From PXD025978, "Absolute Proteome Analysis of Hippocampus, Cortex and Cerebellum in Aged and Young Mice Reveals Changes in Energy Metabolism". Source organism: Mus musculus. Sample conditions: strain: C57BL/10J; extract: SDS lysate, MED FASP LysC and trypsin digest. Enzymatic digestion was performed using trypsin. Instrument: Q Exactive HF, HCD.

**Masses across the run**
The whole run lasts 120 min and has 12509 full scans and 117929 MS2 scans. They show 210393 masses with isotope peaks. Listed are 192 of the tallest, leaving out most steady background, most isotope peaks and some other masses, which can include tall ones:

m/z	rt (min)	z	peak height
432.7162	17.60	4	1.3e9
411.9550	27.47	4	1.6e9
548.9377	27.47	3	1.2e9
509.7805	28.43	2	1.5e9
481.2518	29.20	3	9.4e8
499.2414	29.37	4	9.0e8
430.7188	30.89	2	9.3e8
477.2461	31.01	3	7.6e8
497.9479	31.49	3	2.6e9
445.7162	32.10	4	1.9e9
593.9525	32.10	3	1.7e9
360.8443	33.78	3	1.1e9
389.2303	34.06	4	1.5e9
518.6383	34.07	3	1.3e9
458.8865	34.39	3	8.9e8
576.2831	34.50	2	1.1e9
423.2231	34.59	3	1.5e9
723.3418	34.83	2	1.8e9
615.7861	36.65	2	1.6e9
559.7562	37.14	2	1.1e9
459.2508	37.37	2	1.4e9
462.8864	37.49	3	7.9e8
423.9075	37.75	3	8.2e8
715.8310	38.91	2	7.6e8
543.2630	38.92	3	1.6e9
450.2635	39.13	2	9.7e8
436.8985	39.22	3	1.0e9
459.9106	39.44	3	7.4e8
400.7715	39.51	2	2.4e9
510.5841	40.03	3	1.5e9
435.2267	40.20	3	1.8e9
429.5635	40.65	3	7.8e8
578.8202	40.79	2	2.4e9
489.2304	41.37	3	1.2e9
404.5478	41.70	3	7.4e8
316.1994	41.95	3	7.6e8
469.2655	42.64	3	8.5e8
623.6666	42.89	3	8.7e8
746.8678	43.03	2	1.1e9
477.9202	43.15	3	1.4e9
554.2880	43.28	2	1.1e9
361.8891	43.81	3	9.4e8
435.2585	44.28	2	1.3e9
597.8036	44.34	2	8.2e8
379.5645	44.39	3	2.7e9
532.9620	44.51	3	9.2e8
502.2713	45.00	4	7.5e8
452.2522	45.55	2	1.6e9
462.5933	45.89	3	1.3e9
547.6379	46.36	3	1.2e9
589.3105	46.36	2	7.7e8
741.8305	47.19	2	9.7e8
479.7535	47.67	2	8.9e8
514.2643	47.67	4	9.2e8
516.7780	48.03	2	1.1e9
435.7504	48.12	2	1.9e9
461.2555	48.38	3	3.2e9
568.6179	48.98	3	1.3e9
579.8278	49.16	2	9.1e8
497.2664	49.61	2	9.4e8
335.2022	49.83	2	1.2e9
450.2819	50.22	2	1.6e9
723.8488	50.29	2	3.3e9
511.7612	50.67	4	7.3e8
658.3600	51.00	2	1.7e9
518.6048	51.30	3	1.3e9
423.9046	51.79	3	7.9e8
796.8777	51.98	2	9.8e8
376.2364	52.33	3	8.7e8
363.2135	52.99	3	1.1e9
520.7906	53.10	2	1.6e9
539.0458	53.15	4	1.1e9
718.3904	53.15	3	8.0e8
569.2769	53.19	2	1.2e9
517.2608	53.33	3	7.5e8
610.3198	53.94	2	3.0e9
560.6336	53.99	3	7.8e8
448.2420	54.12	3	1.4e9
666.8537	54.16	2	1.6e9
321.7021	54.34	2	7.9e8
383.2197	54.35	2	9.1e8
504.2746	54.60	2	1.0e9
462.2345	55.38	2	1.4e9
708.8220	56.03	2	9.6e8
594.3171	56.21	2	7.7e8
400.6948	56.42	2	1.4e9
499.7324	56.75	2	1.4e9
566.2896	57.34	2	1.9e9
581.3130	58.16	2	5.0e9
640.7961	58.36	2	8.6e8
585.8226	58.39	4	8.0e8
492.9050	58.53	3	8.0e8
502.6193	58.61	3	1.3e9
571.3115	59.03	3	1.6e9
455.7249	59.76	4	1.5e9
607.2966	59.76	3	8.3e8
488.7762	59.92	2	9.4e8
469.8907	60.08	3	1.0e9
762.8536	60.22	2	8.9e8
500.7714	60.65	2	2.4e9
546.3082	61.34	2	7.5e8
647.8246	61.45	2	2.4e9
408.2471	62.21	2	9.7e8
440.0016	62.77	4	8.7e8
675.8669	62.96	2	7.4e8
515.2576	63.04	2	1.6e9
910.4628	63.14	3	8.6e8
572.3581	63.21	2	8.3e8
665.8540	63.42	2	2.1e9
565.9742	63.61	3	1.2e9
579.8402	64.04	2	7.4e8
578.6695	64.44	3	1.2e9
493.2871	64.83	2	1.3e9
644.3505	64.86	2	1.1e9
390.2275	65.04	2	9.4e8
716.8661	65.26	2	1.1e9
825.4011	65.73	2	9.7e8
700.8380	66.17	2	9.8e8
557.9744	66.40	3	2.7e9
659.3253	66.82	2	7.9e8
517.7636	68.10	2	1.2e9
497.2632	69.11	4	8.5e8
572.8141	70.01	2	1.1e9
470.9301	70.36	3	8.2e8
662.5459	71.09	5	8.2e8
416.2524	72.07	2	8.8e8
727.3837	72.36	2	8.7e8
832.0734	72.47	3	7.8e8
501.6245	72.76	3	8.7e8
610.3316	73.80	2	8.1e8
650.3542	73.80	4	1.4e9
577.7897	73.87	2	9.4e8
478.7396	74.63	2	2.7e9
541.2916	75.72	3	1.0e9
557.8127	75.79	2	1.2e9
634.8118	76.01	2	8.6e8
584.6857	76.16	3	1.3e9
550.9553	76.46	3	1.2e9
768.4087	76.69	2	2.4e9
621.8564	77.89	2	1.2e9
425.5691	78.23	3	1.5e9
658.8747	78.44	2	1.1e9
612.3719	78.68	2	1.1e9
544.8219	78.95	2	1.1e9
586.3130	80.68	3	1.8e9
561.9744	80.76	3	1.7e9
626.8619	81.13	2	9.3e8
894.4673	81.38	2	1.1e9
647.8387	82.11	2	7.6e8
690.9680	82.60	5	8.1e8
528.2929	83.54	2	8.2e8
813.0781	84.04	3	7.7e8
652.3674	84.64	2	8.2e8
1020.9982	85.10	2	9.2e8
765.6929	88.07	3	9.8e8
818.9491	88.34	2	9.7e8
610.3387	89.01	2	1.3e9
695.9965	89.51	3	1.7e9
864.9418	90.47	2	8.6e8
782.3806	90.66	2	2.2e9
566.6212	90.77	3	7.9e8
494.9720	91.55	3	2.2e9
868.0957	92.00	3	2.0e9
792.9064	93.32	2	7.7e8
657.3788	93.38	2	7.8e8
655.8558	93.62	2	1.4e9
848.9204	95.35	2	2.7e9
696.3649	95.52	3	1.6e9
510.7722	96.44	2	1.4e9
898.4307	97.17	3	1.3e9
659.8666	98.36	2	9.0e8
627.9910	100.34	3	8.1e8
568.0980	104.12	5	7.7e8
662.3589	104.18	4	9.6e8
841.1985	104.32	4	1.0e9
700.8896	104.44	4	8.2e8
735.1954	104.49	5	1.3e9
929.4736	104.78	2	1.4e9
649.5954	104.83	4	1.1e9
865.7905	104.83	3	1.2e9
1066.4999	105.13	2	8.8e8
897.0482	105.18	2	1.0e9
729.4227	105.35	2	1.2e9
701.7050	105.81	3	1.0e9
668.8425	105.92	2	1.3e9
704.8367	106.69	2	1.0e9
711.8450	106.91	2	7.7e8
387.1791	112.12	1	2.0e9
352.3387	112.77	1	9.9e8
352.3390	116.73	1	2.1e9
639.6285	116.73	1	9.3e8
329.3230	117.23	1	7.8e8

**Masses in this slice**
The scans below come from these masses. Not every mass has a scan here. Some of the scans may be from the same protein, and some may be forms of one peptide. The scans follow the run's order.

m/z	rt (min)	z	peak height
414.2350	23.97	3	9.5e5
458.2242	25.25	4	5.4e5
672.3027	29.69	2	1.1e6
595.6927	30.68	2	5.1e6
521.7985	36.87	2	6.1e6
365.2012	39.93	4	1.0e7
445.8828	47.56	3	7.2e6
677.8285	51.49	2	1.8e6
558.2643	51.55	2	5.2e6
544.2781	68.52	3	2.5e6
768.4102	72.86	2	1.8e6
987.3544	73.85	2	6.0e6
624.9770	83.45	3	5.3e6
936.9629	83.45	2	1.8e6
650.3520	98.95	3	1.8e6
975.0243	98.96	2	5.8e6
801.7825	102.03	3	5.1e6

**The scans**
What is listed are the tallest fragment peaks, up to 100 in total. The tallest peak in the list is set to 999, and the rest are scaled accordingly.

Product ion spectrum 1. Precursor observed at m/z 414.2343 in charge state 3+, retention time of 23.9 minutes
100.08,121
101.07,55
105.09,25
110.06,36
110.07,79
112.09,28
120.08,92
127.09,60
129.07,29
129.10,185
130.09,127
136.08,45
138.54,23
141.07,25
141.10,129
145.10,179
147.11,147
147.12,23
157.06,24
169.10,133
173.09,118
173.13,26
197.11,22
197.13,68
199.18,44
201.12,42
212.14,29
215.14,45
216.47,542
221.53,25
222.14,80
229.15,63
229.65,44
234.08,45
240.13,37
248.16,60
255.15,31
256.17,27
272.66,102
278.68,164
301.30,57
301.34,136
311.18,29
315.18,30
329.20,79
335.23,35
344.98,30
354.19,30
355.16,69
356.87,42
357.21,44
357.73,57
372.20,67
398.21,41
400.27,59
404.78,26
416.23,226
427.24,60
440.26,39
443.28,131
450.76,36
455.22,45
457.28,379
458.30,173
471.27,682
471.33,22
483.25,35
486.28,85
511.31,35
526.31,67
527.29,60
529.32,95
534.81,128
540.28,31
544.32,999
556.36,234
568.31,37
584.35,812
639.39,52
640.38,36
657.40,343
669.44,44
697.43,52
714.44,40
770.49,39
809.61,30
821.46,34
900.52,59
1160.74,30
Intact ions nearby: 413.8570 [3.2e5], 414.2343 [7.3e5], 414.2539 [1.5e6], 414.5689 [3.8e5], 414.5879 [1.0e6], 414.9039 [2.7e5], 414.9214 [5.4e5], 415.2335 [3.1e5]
Putative IDs:
#1 ATPAADGKAPLTK	highly likely
Peaks accounted for: y1-H2O (129.10) | y1-NH3 (130.09) | a2 (145.10) | y1 (147.11) | b2 (173.09) | y4++ (229.65) | y2 (248.16) | y11+++ (356.87) | y11+++ 13C (357.21) | y7++ (357.73) | y9++ (450.76) | y4 (458.30) | y10++ (486.28) | y11++ (534.81) | y7-NH3 (697.43) | y7 (714.44) | y9 (900.52)

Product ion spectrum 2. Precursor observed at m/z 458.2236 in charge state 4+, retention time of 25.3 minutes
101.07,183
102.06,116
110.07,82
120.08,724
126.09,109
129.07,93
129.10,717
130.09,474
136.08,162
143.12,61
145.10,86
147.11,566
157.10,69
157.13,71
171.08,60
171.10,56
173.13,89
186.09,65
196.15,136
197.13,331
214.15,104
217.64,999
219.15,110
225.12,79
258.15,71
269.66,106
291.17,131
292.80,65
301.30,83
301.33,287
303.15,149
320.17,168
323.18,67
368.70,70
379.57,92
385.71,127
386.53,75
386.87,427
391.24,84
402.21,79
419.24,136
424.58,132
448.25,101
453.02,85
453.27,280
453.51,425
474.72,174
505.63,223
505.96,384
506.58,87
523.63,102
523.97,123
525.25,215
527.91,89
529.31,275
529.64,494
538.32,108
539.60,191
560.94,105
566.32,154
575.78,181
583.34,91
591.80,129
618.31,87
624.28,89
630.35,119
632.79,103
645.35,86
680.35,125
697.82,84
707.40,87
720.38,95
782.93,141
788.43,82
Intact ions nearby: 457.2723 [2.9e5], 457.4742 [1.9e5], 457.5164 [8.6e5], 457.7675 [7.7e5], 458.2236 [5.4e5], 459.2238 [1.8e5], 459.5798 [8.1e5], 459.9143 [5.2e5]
Putative IDs:
#1 YRVFNTTERDEQGSK	almost certain
Peaks accounted for: Q immonium (101.07) | E immonium (102.06) | F immonium (120.08) | y1-H2O (129.10) | y1-NH3 (130.09) | Y immonium (136.08) | y1 (147.11) | y3 (291.17) | b2-NH3 (303.15) | b2 (320.17) | a3 (391.24) | b3 (419.24) | y8++ (474.72) | y9++ (525.25) | b4 (566.32) | y10++ (575.78) | y11-NH3++ (624.28) | y11++ (632.79) | b5 (680.35) | b11-NH3++ (697.82)

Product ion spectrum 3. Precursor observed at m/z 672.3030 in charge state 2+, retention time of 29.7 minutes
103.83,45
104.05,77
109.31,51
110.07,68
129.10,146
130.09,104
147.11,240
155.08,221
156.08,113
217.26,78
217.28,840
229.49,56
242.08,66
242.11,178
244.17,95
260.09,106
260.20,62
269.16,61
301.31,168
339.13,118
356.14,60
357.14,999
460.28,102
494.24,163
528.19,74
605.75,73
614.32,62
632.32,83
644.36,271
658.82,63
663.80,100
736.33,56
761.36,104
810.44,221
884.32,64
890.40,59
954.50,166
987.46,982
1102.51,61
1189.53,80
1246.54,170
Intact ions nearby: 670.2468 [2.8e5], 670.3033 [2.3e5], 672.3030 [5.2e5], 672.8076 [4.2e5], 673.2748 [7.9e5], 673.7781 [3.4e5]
Putative IDs:
#1 PGSDPEEGDEALK	almost certain
Peaks accounted for: y1-H2O (129.10) | y1-NH3 (130.09) | y1 (147.11) | b2 (155.08) | internal GSD-H2O (242.08) | b3 (242.11) | internal GSD (260.09) | y2 (260.20) | b4-H2O (339.13) | internal PEE (356.14) | b4 (357.14) | y4 (460.28) | y9++ (494.24) | y6-H2O (614.32) | y6 (632.32) | y7 (761.36) | b9 (884.32) | y8 (890.40) | y9 (987.46) | y10 (1102.51) | y11 (1189.53) | y12 (1246.54)

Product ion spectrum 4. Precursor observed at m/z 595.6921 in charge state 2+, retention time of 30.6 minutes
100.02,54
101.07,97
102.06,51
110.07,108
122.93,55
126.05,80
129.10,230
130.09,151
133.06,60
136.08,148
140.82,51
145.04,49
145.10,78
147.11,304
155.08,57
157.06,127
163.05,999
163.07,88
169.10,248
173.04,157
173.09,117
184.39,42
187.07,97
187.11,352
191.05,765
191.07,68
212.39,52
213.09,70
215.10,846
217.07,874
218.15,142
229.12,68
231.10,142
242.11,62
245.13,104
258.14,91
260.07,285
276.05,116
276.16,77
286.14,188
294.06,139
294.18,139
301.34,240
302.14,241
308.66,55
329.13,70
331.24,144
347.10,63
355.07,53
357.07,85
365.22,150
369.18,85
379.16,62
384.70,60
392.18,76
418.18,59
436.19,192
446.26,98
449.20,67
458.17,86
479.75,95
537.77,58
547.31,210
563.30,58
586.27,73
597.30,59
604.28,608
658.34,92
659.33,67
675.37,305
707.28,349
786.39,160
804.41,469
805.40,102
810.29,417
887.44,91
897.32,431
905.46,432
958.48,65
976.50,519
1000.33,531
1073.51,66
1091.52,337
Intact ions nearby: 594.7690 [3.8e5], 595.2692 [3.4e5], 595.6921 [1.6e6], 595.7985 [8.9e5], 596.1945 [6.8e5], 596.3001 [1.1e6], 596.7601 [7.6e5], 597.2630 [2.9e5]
Putative IDs:
#1 SCCSCCPAGCEK	almost certain
Peaks accounted for: E immonium (102.06) | y1-H2O (129.10) | y1-NH3 (130.09) | y1 (147.11) | a2 (163.05) | b2-H2O (173.04) | b2 (191.05) | y2-H2O (258.14) | b3-H2O (276.05) | y2 (276.16) | b3 (294.06) | internal CPAG (329.13) | y3 (379.16) | y4-H2O (418.18) | y4 (436.19) | internal PAGCE (458.17) | y6-H2O (586.27) | y6 (604.28) | y7 (707.28) | y8 (810.29) | y9 (897.32) | y10 (1000.33)
Likely co-fragmented peptide: VDATEQTDLAK (2+), giving b2 (215.10) | y2 (218.15) | b3 (286.14) | y3 (331.24) | y4 (446.26) | y5 (547.31) | y6 (675.37) | y7 (804.41) | y8 (905.46) | y9 (976.50) | y10 (1091.52)

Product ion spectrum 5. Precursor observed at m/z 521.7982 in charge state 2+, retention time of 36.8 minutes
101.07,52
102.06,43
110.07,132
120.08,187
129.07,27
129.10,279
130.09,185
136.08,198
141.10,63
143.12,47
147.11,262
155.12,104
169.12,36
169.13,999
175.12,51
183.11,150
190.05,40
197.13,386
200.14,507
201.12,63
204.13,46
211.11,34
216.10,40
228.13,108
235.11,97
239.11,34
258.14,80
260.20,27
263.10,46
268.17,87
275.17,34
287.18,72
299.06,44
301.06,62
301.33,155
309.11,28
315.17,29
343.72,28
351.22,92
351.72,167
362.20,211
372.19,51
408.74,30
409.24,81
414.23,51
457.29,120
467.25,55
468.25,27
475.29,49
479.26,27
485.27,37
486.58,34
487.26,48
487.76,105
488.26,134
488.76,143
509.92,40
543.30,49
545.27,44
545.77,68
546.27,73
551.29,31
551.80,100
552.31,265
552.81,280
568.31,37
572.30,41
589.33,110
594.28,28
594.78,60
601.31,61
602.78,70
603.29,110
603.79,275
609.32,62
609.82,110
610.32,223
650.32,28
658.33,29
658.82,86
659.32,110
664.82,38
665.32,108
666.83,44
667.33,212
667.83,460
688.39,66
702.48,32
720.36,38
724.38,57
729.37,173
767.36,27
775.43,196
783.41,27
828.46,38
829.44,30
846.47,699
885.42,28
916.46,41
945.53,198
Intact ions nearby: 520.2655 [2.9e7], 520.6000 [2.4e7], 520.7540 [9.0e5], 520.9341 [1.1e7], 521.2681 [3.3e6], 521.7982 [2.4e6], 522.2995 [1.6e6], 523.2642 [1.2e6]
Putative IDs:
#1 PVASVNISQK	almost certain
Peaks accounted for: Q immonium (101.07) | y1-H2O (129.10) | y1-NH3 (130.09) | y1 (147.11) | a2 (169.13) | b2 (197.13) | y2-NH3 (258.14) | b3 (268.17) | y2 (275.17) | internal NIS (315.17) | y3 (362.20) | internal ASVN (372.19) | internal SVNI (414.23) | y4 (475.29) | b6 (568.31) | y5-NH3 (572.30) | y5 (589.33) | y6 (688.39) | y7 (775.43) | y8-H2O (828.46) | y8-NH3 (829.44) | y8 (846.47) | y9 (945.53)

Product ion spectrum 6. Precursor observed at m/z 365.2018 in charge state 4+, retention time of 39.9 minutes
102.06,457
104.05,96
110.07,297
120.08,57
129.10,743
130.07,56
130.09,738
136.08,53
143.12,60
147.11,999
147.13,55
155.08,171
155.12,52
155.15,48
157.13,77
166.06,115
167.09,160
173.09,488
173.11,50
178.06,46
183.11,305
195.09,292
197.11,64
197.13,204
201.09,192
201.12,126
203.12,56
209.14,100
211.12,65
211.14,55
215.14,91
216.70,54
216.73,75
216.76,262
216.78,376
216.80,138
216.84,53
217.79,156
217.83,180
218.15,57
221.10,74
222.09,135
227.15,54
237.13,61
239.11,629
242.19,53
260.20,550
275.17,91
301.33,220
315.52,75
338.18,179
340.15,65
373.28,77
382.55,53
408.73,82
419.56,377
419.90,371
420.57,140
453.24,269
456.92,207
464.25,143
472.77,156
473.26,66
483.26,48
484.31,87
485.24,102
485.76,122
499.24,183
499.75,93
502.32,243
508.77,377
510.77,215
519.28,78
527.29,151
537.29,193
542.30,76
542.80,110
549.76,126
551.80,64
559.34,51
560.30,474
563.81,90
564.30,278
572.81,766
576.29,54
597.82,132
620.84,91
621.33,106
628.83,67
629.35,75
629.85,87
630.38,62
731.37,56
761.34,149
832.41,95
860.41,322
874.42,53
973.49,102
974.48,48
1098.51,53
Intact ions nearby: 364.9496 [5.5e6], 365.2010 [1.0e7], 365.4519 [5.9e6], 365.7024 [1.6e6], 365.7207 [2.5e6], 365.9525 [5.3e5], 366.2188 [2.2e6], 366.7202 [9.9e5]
Putative IDs:
#1 AELAEVRREWAK	highly likely
Peaks accounted for: E immonium (102.06) | y1-H2O (129.10) | y1-NH3 (130.09) | y1 (147.11) | a2 (173.09) | b2 (201.09) | y2-NH3 (201.12) | y2 (218.15) | y7+++ (315.52) | y7-NH3++ (464.25) | y7++ (472.77) | y8++ (537.29) | y9-H2O++ (563.81) | y9-NH3++ (564.30) | y9++ (572.81)

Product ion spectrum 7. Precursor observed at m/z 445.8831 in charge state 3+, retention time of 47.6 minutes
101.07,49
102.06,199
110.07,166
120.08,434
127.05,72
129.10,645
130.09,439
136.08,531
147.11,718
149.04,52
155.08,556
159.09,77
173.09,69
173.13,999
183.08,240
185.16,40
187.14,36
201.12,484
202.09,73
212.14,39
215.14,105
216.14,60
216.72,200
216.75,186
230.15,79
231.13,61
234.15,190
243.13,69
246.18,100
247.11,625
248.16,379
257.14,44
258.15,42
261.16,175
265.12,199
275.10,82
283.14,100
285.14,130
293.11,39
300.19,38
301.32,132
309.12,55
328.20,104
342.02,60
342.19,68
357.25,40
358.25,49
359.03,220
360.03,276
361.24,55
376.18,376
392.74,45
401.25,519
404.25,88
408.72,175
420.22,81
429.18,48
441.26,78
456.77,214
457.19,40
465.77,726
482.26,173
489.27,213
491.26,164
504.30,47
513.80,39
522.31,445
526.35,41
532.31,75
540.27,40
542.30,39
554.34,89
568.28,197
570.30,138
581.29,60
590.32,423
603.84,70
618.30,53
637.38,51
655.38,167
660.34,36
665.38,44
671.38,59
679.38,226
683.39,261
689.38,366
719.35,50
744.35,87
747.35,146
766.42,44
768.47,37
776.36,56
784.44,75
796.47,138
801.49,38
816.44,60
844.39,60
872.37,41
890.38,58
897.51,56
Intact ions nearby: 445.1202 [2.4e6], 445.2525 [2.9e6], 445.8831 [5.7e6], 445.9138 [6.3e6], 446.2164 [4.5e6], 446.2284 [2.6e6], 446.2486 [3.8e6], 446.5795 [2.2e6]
Putative IDs:
#1 EAGDFHFQSAVK	almost certain
Peaks accounted for: Q immonium (101.07) | a1 (102.06) | H immonium (110.07) | F immonium (120.08) | y1-H2O (129.10) | y1-NH3 (130.09) | y1 (147.11) | a2 (173.09) | b2-H2O (183.08) | y2 (246.18) | y5-NH3++ (258.15) | y3-NH3 (300.19) | y4 (404.25) | y7++ (408.72) | y8++ (482.26) | y5 (532.31) | y10++ (568.28) | y6 (679.38) | y7 (816.44)
Likely co-fragmented peptide: SLVTLDGGK (2+), giving b2 (201.12) | y3 (261.16) | y4 (376.18) | y5 (489.27) | y6 (590.32) | y7 (689.38)

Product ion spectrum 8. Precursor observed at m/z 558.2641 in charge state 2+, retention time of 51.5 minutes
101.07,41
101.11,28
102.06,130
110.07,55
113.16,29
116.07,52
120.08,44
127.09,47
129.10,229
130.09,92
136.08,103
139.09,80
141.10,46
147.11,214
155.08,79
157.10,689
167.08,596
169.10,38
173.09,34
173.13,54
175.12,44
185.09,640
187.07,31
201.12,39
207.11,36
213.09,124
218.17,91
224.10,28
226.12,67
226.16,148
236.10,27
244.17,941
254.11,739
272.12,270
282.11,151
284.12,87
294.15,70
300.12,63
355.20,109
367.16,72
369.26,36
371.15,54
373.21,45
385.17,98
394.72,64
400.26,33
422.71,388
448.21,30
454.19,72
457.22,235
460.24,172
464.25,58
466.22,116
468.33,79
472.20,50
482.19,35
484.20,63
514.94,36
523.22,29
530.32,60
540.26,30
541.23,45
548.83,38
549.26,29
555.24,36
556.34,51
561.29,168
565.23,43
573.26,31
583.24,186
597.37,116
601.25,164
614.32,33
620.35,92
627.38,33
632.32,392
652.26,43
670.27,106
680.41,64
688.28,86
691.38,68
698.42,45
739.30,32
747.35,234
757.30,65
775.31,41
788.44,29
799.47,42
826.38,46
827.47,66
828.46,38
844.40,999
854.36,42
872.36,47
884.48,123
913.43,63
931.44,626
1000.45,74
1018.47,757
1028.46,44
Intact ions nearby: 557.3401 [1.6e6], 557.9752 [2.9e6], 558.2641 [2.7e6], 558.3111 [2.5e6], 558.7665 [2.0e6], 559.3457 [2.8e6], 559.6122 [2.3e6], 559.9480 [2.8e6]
Putative IDs:
#1 PSSPDATSEPK	almost certain
Peaks accounted for: K immonium (101.11) | E immonium (102.06) | y1-H2O (129.10) | y1-NH3 (130.09) | y1 (147.11) | internal AT-H2O (155.08) | a2 (157.10) | b2-H2O (167.08) | internal AT (173.09) | b2 (185.09) | internal DA (187.07) | internal PD (213.09) | y2-H2O (226.16) | y2 (244.17) | b3-H2O (254.11) | b3 (272.12) | internal SPD-H2O (282.11) | internal PDA (284.12) | internal SPD (300.12) | y3-H2O (355.20) | internal SPDA (371.15) | y3 (373.21) | internal PDAT (385.17) | y8++ (422.71) | y9-H2O++ (457.22) | y4 (460.24) | y9++ (466.22) | internal PDATS (472.20) | b5 (484.20) | p-H2O++ (549.26) | b6 (555.24) | y5 (561.29) | internal PDATSE (601.25) | y6-H2O (614.32) | y6 (632.32) | y7 (747.35) | y8 (844.40) | b9-H2O (854.36) | b9 (872.36) | y9-H2O (913.43) | y9 (931.44) | y10-H2O (1000.45) | y10 (1018.47)

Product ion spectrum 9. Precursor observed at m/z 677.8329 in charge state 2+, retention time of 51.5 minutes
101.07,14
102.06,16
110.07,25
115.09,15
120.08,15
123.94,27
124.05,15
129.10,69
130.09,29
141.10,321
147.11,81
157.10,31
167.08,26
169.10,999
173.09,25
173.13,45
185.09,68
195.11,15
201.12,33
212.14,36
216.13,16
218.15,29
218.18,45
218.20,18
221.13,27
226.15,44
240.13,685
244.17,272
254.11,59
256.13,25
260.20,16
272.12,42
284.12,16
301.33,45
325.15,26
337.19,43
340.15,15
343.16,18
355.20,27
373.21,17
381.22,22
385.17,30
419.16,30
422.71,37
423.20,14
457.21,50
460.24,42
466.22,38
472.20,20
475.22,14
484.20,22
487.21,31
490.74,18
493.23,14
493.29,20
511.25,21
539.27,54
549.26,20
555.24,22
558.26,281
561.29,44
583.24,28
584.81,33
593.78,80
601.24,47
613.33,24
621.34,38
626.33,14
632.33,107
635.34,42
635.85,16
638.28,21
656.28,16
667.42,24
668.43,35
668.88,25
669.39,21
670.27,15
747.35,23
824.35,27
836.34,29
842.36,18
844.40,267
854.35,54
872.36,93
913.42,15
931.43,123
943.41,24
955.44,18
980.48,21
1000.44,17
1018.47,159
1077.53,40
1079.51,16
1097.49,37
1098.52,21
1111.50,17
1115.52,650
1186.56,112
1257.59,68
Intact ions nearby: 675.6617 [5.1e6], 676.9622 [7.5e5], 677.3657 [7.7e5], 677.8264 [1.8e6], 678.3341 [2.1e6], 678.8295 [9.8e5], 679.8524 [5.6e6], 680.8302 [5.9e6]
Against scan 8, this peptide measures about 239.14 Da heavier. The peaks in common include that scan's y5, y6, y7, y8, y8++, y9, y9++ and y10. Moved by the same mass: scan 8's b3 to 511.25 (b6 here), b9 to 1111.50 (b12 here).
Putative IDs:
#1 PAAPSSPDATSEPK	highly likely
Peaks accounted for: E immonium (102.06) | y1-H2O (129.10) | y1-NH3 (130.09) | a2 (141.10) | y1 (147.11) | internal PS-CO (157.10) | internal PS-H2O (167.08) | b2 (169.10) | internal AT (173.09) | internal PS (185.09) | a3 (212.14) | y2-H2O (226.15) | b3 (240.13) | y2 (244.17) | internal PSS-H2O (254.11) | internal APS (256.13) | internal PSS (272.12) | internal PDA (284.12) | b4 (337.19) | internal APSS (343.16) | y3-H2O (355.20) | y3 (373.21) | internal PDAT (385.17) | y8++ (422.71) | y9-H2O++ (457.21) | y4 (460.24) | y9++ (466.22) | internal PDATS (472.20) | internal PSSPD (484.20) | b6 (511.25) | y11-H2O++ (549.26) | internal PSSPDA (555.24) | y11++ (558.26) | y5 (561.29) | y12++ (593.78) | internal PDATSE (601.24) | y6 (632.33) | y7 (747.35) | y8 (844.40) | y9-H2O (913.42) | y9 (931.43) | y10 (1018.47) | b12 (1111.50) | y11 (1115.52) | y12 (1186.56) | y13 (1257.59)

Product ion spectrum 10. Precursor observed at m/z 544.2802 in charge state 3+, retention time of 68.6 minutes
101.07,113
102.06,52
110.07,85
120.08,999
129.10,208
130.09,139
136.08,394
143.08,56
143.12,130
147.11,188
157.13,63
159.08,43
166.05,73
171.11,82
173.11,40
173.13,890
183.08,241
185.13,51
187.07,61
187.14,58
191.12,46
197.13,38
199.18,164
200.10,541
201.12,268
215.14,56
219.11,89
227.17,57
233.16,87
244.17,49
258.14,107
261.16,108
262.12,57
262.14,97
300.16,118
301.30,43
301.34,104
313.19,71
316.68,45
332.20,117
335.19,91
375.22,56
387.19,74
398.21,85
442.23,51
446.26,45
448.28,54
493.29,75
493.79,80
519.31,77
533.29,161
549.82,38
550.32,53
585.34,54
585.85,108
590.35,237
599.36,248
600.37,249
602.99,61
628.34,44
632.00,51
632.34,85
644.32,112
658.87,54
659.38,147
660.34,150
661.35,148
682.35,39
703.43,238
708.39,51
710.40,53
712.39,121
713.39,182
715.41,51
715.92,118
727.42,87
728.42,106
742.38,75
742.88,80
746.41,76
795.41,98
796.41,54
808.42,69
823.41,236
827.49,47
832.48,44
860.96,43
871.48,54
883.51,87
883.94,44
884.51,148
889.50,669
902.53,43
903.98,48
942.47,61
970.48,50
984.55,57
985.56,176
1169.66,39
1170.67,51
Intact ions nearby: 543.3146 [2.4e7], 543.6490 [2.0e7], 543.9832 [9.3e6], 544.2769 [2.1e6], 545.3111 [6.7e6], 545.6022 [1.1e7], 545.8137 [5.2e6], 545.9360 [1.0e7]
Putative IDs:
#1 FGERVAYFQSALDK	almost certain
Peaks accounted for: Q immonium (101.07) | E immonium (102.06) | F immonium (120.08) | y1-H2O (129.10) | y1-NH3 (130.09) | Y immonium (136.08) | y1 (147.11) | y5-H2O++ (258.14) | y2 (262.14) | internal ALD (300.16) | y3 (375.22) | internal SALD (387.19) | y4 (446.26) | y5 (533.29) | y6-NH3 (644.32) | y6 (661.35) | y13++ (742.38) | y13++ 13C (742.88) | a7 (795.41) | y7 (808.42) | b7 (823.41) | b8 (970.48)
Likely co-fragmented peptide: AQLFALTGVQPARQK (3+), giving b2 (200.10) | b3 (313.19) | y5 (599.36) | y6 (727.42) | y8 (883.51)

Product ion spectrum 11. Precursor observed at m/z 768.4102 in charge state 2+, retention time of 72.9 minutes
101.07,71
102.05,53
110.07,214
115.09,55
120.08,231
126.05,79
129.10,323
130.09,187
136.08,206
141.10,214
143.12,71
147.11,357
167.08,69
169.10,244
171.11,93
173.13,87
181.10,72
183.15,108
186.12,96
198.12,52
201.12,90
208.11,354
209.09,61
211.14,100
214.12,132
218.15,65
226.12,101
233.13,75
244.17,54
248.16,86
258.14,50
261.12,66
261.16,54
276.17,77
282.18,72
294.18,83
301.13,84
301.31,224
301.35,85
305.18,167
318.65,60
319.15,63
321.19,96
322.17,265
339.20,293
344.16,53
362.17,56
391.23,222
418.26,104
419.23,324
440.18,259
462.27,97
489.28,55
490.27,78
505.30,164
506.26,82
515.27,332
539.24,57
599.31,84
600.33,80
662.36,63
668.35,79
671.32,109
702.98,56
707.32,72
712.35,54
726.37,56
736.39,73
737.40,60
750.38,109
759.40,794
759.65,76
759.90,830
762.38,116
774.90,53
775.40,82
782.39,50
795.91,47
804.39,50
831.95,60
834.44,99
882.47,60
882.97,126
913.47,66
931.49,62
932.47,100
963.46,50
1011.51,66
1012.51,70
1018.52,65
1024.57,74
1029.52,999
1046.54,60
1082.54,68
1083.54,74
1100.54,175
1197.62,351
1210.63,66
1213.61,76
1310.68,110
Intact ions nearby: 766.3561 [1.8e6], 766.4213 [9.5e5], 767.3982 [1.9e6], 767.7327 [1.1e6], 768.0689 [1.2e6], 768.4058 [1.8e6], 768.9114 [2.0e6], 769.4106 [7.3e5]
Putative IDs:
#1 QPLPAPYTYSIGTK	almost certain
Peaks accounted for: a1 (101.07) | y1-H2O (129.10) | y1-NH3 (130.09) | Y immonium (136.08) | internal PA-CO (141.10) | internal IG-CO (143.12) | y1 (147.11) | internal PA (169.10) | internal IG (171.11) | internal SI-CO (173.13) | internal PL-CO (183.15) | a2 (198.12) | internal SI (201.12) | b2-H2O (208.11) | b2-NH3 (209.09) | internal PL (211.14) | b2 (226.12) | internal PY-CO (233.13) | y2 (248.16) | internal SIG (258.14) | internal PY (261.12) | internal LPA (282.18) | y3 (305.18) | b3-H2O (321.19) | b3-NH3 (322.17) | b3 (339.20) | internal PYT-H2O (344.16) | internal PYT (362.17) | y4 (418.26) | b4-NH3 (419.23) | b5-H2O (489.28) | b5-NH3 (490.27) | y5 (505.30) | y9-H2O++ (506.26) | y9++ (515.27) | y11++ (599.31) | y6 (668.35) | b7-NH3 (750.38) | p-H2O++ (759.40) | p-NH3++ (759.90) | y8 (932.47) | y9-H2O (1011.51) | y9-NH3 (1012.51) | y9 (1029.52) | y10-H2O (1082.54) | y10-NH3 (1083.54) | y10 (1100.54) | y11 (1197.62) | b11-H2O (1213.61) | y12 (1310.68)

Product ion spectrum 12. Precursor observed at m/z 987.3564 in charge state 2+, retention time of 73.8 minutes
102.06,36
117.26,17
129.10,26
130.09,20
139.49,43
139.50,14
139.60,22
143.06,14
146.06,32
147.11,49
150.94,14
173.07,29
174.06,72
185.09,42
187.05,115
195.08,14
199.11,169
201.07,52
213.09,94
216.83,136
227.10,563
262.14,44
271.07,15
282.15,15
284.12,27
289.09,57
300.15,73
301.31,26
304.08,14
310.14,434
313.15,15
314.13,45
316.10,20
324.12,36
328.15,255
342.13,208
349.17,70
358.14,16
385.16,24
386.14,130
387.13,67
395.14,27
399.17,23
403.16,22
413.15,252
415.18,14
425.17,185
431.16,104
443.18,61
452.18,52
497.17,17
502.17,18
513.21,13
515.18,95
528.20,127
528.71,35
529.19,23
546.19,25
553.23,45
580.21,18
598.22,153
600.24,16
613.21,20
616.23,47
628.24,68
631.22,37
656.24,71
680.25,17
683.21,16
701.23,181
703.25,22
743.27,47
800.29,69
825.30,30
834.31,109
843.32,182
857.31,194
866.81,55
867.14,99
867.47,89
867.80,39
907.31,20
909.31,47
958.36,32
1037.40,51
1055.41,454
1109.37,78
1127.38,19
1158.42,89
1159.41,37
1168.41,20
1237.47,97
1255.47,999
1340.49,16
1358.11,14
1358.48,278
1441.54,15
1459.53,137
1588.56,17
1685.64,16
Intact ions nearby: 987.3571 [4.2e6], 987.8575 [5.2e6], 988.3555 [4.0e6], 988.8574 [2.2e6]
Putative IDs:
#1 (ac)-MDPETCPCPTGGSCTCSDK	almost certain
Peaks accounted for: E immonium (102.06) | y1-H2O (129.10) | y1-NH3 (130.09) | a1 (146.06) | y1 (147.11) | internal CP-CO (173.07) | b1 (174.06) | internal DP-CO (185.09) | internal PT (199.11) | internal CP (201.07) | internal DP (213.09) | internal PE (227.10) | y2 (262.14) | b2-H2O (271.07) | b2 (289.09) | internal CPC (304.08) | internal PET-H2O (310.14) | internal DPE-H2O (324.12) | internal PET (328.15) | internal DPE (342.13) | y3 (349.17) | a3 (358.14) | b3 (386.14) | internal PCPT (399.17) | internal PETC (431.16) | internal DPET (443.18) | y4 (452.18) | b4-H2O (497.17) | internal PCPTGG (513.21) | b4 (515.18) | y5 (553.23) | b5-H2O (598.22) | b5 (616.23) | y13++ (628.24) | internal PETCPC (631.22) | y6 (656.24) | b6-H2O (701.23) | y7 (743.27) | y8 (800.29) | y17-H2O++ (834.31) | y17++ (843.32) | y9 (857.31) | y10 (958.36) | y11-H2O (1037.40) | y11 (1055.41) | y12 (1158.42) | y13-H2O (1237.47) | y13 (1255.47) | y14 (1358.48) | y15 (1459.53) | y16 (1588.56) | y17 (1685.64)

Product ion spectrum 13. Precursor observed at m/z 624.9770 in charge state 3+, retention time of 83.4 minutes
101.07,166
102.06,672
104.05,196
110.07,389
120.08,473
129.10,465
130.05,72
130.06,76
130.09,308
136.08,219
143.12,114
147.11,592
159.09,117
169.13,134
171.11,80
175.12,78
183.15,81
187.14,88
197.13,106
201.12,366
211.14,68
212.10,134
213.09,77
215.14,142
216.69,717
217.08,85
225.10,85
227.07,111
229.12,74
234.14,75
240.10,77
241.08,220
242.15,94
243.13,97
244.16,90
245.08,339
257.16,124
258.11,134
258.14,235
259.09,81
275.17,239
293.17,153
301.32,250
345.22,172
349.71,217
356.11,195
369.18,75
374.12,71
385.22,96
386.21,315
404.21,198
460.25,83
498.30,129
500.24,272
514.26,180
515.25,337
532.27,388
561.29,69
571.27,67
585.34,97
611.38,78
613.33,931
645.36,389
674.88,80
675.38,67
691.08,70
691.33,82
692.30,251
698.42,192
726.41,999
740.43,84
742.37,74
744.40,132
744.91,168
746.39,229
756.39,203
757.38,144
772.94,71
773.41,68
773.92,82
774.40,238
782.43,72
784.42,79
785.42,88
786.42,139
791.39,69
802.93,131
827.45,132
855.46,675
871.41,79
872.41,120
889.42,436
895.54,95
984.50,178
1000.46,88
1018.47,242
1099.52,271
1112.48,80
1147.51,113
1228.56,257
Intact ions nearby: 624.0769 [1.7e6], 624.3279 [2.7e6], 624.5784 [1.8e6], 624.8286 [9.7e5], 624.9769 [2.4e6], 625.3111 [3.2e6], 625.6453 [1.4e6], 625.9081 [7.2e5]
Putative IDs:
#1 DIRDLLEEDELQEQK	almost certain
Peaks accounted for: Q immonium (101.07) | E immonium (102.06) | y1-H2O (129.10) | y1-NH3 (130.09) | y1 (147.11) | a2 (201.12) | internal LE-CO (215.14) | internal ED-CO (217.08) | internal ED-H2O (227.07) | b2 (229.12) | internal QE-H2O (240.10) | internal EE-H2O (241.08) | internal LQ (242.15) | internal LE (243.13) | internal ED (245.08) | y2-H2O (257.16) | internal QE (258.11) | y2-NH3 (258.14) | internal EE (259.09) | y2 (275.17) | internal EED-H2O (356.11) | internal EED (374.12) | b3 (385.22) | y3-H2O (386.21) | y3 (404.21) | internal IRDL (498.30) | b4 (500.24) | y4-H2O (514.26) | y4-NH3 (515.25) | y4 (532.27) | a5 (585.34) | b5 (613.33) | y5 (645.36) | a6 (698.42) | b6 (726.41) | y6-H2O (756.39) | y6-NH3 (757.38) | y6 (774.40) | b7 (855.46) | y7-H2O (871.41) | y7-NH3 (872.41) | y7 (889.42) | b8 (984.50) | y8-H2O (1000.46) | y8 (1018.47) | b9 (1099.52) | y9 (1147.51) | b10 (1228.56)

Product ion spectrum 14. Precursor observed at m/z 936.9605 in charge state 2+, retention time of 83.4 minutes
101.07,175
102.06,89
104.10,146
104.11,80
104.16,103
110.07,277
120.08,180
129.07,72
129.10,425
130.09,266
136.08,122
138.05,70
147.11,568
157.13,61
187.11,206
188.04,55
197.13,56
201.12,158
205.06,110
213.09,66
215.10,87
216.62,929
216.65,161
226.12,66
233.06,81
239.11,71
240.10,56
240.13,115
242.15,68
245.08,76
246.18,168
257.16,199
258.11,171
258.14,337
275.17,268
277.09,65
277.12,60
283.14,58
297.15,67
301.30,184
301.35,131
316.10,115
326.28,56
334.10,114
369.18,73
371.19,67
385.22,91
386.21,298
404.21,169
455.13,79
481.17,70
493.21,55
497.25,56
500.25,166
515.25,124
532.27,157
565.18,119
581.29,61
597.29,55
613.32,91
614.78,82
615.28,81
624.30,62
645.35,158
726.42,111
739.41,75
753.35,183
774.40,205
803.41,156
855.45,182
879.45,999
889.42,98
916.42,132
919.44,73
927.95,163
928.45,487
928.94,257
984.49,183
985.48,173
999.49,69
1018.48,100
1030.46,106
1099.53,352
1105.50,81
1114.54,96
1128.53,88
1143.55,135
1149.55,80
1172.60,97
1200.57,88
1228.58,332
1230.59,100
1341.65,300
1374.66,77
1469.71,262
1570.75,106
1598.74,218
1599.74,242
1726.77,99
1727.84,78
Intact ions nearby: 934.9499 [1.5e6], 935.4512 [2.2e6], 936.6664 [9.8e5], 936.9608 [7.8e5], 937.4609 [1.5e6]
Same neutral mass as scan 13, in a different charge state and at about the same time. Recurring here: scan 13's y1, y2, y3, y4, y5, y6, y7 and y8.
Putative IDs:
#1 DIRDLLEEDELQEQK	almost certain
Peaks accounted for: Q immonium (101.07) | E immonium (102.06) | y1-H2O (129.10) | y1-NH3 (130.09) | y1 (147.11) | a2 (201.12) | internal QE-H2O (240.10) | internal LQ (242.15) | internal ED (245.08) | y2-H2O (257.16) | internal QE (258.11) | y2-NH3 (258.14) | y2 (275.17) | b3 (385.22) | y3-H2O (386.21) | y3 (404.21) | b4 (500.25) | y4-NH3 (515.25) | y4 (532.27) | b5 (613.32) | b10++ (614.78) | y5 (645.35) | b6 (726.42) | y6 (774.40) | b7 (855.45) | y14++ (879.45) | y7 (889.42) | p-H2O++ (927.95) | p-NH3++ (928.45) | b8 (984.49) | y8 (1018.48) | b9 (1099.53) | a10 (1200.57) | b10 (1228.58) | b11 (1341.65) | b12 (1469.71) | a13 (1570.75) | b13 (1598.74) | b13 13C (1599.74)

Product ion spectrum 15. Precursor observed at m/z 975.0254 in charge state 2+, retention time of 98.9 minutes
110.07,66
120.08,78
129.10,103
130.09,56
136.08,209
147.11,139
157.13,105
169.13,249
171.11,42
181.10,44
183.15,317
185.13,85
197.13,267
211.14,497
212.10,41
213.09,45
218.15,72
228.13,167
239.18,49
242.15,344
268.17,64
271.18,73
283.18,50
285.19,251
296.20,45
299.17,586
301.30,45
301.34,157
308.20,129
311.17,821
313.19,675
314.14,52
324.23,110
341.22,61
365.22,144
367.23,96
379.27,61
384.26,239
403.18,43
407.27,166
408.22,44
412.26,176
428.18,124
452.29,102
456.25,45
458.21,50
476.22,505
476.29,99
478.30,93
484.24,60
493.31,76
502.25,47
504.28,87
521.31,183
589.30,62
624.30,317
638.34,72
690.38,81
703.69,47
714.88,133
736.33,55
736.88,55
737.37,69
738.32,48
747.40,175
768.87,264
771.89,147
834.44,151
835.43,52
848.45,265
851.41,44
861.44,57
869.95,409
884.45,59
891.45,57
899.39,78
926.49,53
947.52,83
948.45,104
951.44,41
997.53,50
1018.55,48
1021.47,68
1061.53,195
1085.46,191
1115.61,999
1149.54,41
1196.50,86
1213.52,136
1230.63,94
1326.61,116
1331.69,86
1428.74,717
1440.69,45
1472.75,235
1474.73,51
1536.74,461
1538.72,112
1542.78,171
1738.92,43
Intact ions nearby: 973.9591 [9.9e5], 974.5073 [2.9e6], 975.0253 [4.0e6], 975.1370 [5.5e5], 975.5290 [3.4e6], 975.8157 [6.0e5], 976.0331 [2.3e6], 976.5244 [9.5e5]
Putative IDs:
#1 PLPVNPTDPAVTGPDIFAK	almost certain
Peaks accounted for: F immonium (120.08) | y1-H2O (129.10) | y1-NH3 (130.09) | y1 (147.11) | a2 (183.15) | b2 (211.14) | y2 (218.15) | internal PAV (268.17) | b3 (308.20) | internal PVN (311.17) | internal PTD (314.14) | y3 (365.22) | a4 (379.27) | b4 (407.27) | internal PVNP (408.22) | internal NPTD (428.18) | y4 (478.30) | a5 (493.31) | b5-NH3 (504.28) | b5 (521.31) | internal PVNPTD (624.30) | y6 (690.38) | y14++ (714.88) | y7 (747.40) | y15++ (771.89) | b8 (834.44) | y8 (848.45) | y17-NH3++ (861.44) | y17++ (869.95) | y18++ (926.49) | y9 (947.52) | y10 (1018.55) | y11 (1115.61) | y12 (1230.63) | y13 (1331.69) | y14 (1428.74) | y15 (1542.78) | y17 (1738.92)

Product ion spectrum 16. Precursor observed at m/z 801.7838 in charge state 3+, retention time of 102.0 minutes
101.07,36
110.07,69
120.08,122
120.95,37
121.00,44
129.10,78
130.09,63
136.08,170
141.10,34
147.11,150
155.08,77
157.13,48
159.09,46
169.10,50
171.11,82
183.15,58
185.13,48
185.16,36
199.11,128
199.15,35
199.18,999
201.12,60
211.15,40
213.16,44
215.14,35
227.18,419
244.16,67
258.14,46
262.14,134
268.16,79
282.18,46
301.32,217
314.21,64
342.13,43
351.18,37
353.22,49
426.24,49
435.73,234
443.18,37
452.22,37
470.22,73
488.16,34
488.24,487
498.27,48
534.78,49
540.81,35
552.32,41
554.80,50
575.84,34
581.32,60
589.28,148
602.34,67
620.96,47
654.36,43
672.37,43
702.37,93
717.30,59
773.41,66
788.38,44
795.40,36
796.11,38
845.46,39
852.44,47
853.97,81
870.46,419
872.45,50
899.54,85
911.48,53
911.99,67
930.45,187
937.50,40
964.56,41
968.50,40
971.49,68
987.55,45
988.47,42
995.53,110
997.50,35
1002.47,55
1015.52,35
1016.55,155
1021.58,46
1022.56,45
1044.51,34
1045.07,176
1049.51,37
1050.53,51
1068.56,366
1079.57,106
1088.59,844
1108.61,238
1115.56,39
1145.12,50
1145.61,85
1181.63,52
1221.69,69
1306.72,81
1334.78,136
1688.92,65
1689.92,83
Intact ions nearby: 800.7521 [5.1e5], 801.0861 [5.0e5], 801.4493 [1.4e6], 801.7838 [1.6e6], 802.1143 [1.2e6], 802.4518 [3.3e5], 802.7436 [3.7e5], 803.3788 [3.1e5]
Putative IDs:
#1 LLSGPLDQVRAALPTPALTPEDK picked at isotope +1	almost certain
Peaks accounted for: Q immonium (101.07) | y1-H2O (129.10) | y1-NH3 (130.09) | internal PA-CO (141.10) | y1 (147.11) | internal GP (155.08) | internal AL-CO (157.13) | internal PA (169.10) | internal PT-CO (171.11) | internal PL-CO (183.15) | internal AL (185.13) | internal PT (199.11) | a2 (199.18) | internal LS (201.12) | internal PL (211.15) | internal LT (215.14) | b2 (227.18) | internal LSG (258.14) | y2 (262.14) | internal GPL (268.16) | internal ALP (282.18) | b3 (314.21) | internal PED (342.13) | b4-H2O (353.22) | y8++ (435.73) | internal TPED (443.18) | y4-H2O (470.22) | y4 (488.24) | y10++ (534.78) | b11++ (575.84) | y5 (589.28) | b12-H2O++ (602.34) | y6 (702.37) | y7 (773.41) | y16-NH3++ (845.46) | y8-H2O (852.44) | y16++ (853.97) | y8 (870.46) | y17++ (911.48) | y9 (971.49) | y19++ (1016.55) | y20++ (1045.07) | y10-H2O (1050.53) | y10 (1068.56) | y21-H2O++ (1079.57) | y21++ (1088.59) | y22++ (1145.12) | y22++ 13C (1145.61) | y11 (1181.63) | b12 (1221.69) | b13 (1334.78) | y16-H2O (1688.92) | y16-NH3 (1689.92)

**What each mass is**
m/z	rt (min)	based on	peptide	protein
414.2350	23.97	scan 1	ATPAADGKAPLTK	Cend1
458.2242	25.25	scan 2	YRVFNTTERDEQGSK	Itpr2
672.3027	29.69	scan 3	PGSDPEEGDEALK	Itpr2
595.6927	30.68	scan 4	SCCSCCPAGCEK	Mt3
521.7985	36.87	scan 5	PVASVNISQK	Ptpn23
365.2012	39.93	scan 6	AELAEVRREWAK	Ptpn23
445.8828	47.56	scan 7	EAGDFHFQSAVK	Ptpn23
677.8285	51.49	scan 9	PAAPSSPDATSEPK	Cend1
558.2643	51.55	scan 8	PSSPDATSEPK	Cend1
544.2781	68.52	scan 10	FGERVAYFQSALDK	Ptpn23
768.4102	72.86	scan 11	QPLPAPYTYSIGTK	Ptpn23
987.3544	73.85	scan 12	(ac)-MDPETCPCPTGGSCTCSDK	Mt3
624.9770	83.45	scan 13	DIRDLLEEDELQEQK	Ptpn23
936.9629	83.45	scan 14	DIRDLLEEDELQEQK	Ptpn23
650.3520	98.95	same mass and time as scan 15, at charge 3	PLPVNPTDPAVTGPDIFAK	Ptpn23
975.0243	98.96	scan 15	PLPVNPTDPAVTGPDIFAK	Ptpn23
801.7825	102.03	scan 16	LLSGPLDQVRAALPTPALTPEDK picked at isotope +1	Ptpn23

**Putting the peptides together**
- Scans 1, 8 and 9: 3 peptides of Cell cycle exit and neuronal differentiation protein 1 (Cend1, Q9JKC6). These scans cover residues 26-38 and 85-98 of its 149 residues.
- Scans 2 and 3: 2 peptides of Inositol 1,4,5-trisphosphate-gated calcium channel ITPR2 (Itpr2, Q9Z329). These scans cover residues 2128-2140 and 2178-2192 of its 2701 residues.
- Scans 4 and 12: 2 peptides of Metallothionein-3 (Mt3, P28184). These scans cover residues 1-19 and 33-44 of its 68 residues.
- Scans 5, 6, 7, 10, 11, 13, 14, 15 and 16: 8 peptides of Tyrosine-protein phosphatase non-receptor type 23 (Ptpn23, Q6PB44). These scans cover residues 16-27, 266-279, 341-359, 458-472, 491-502, 530-552, 937-950 and 1524-1533 of its 1692 residues.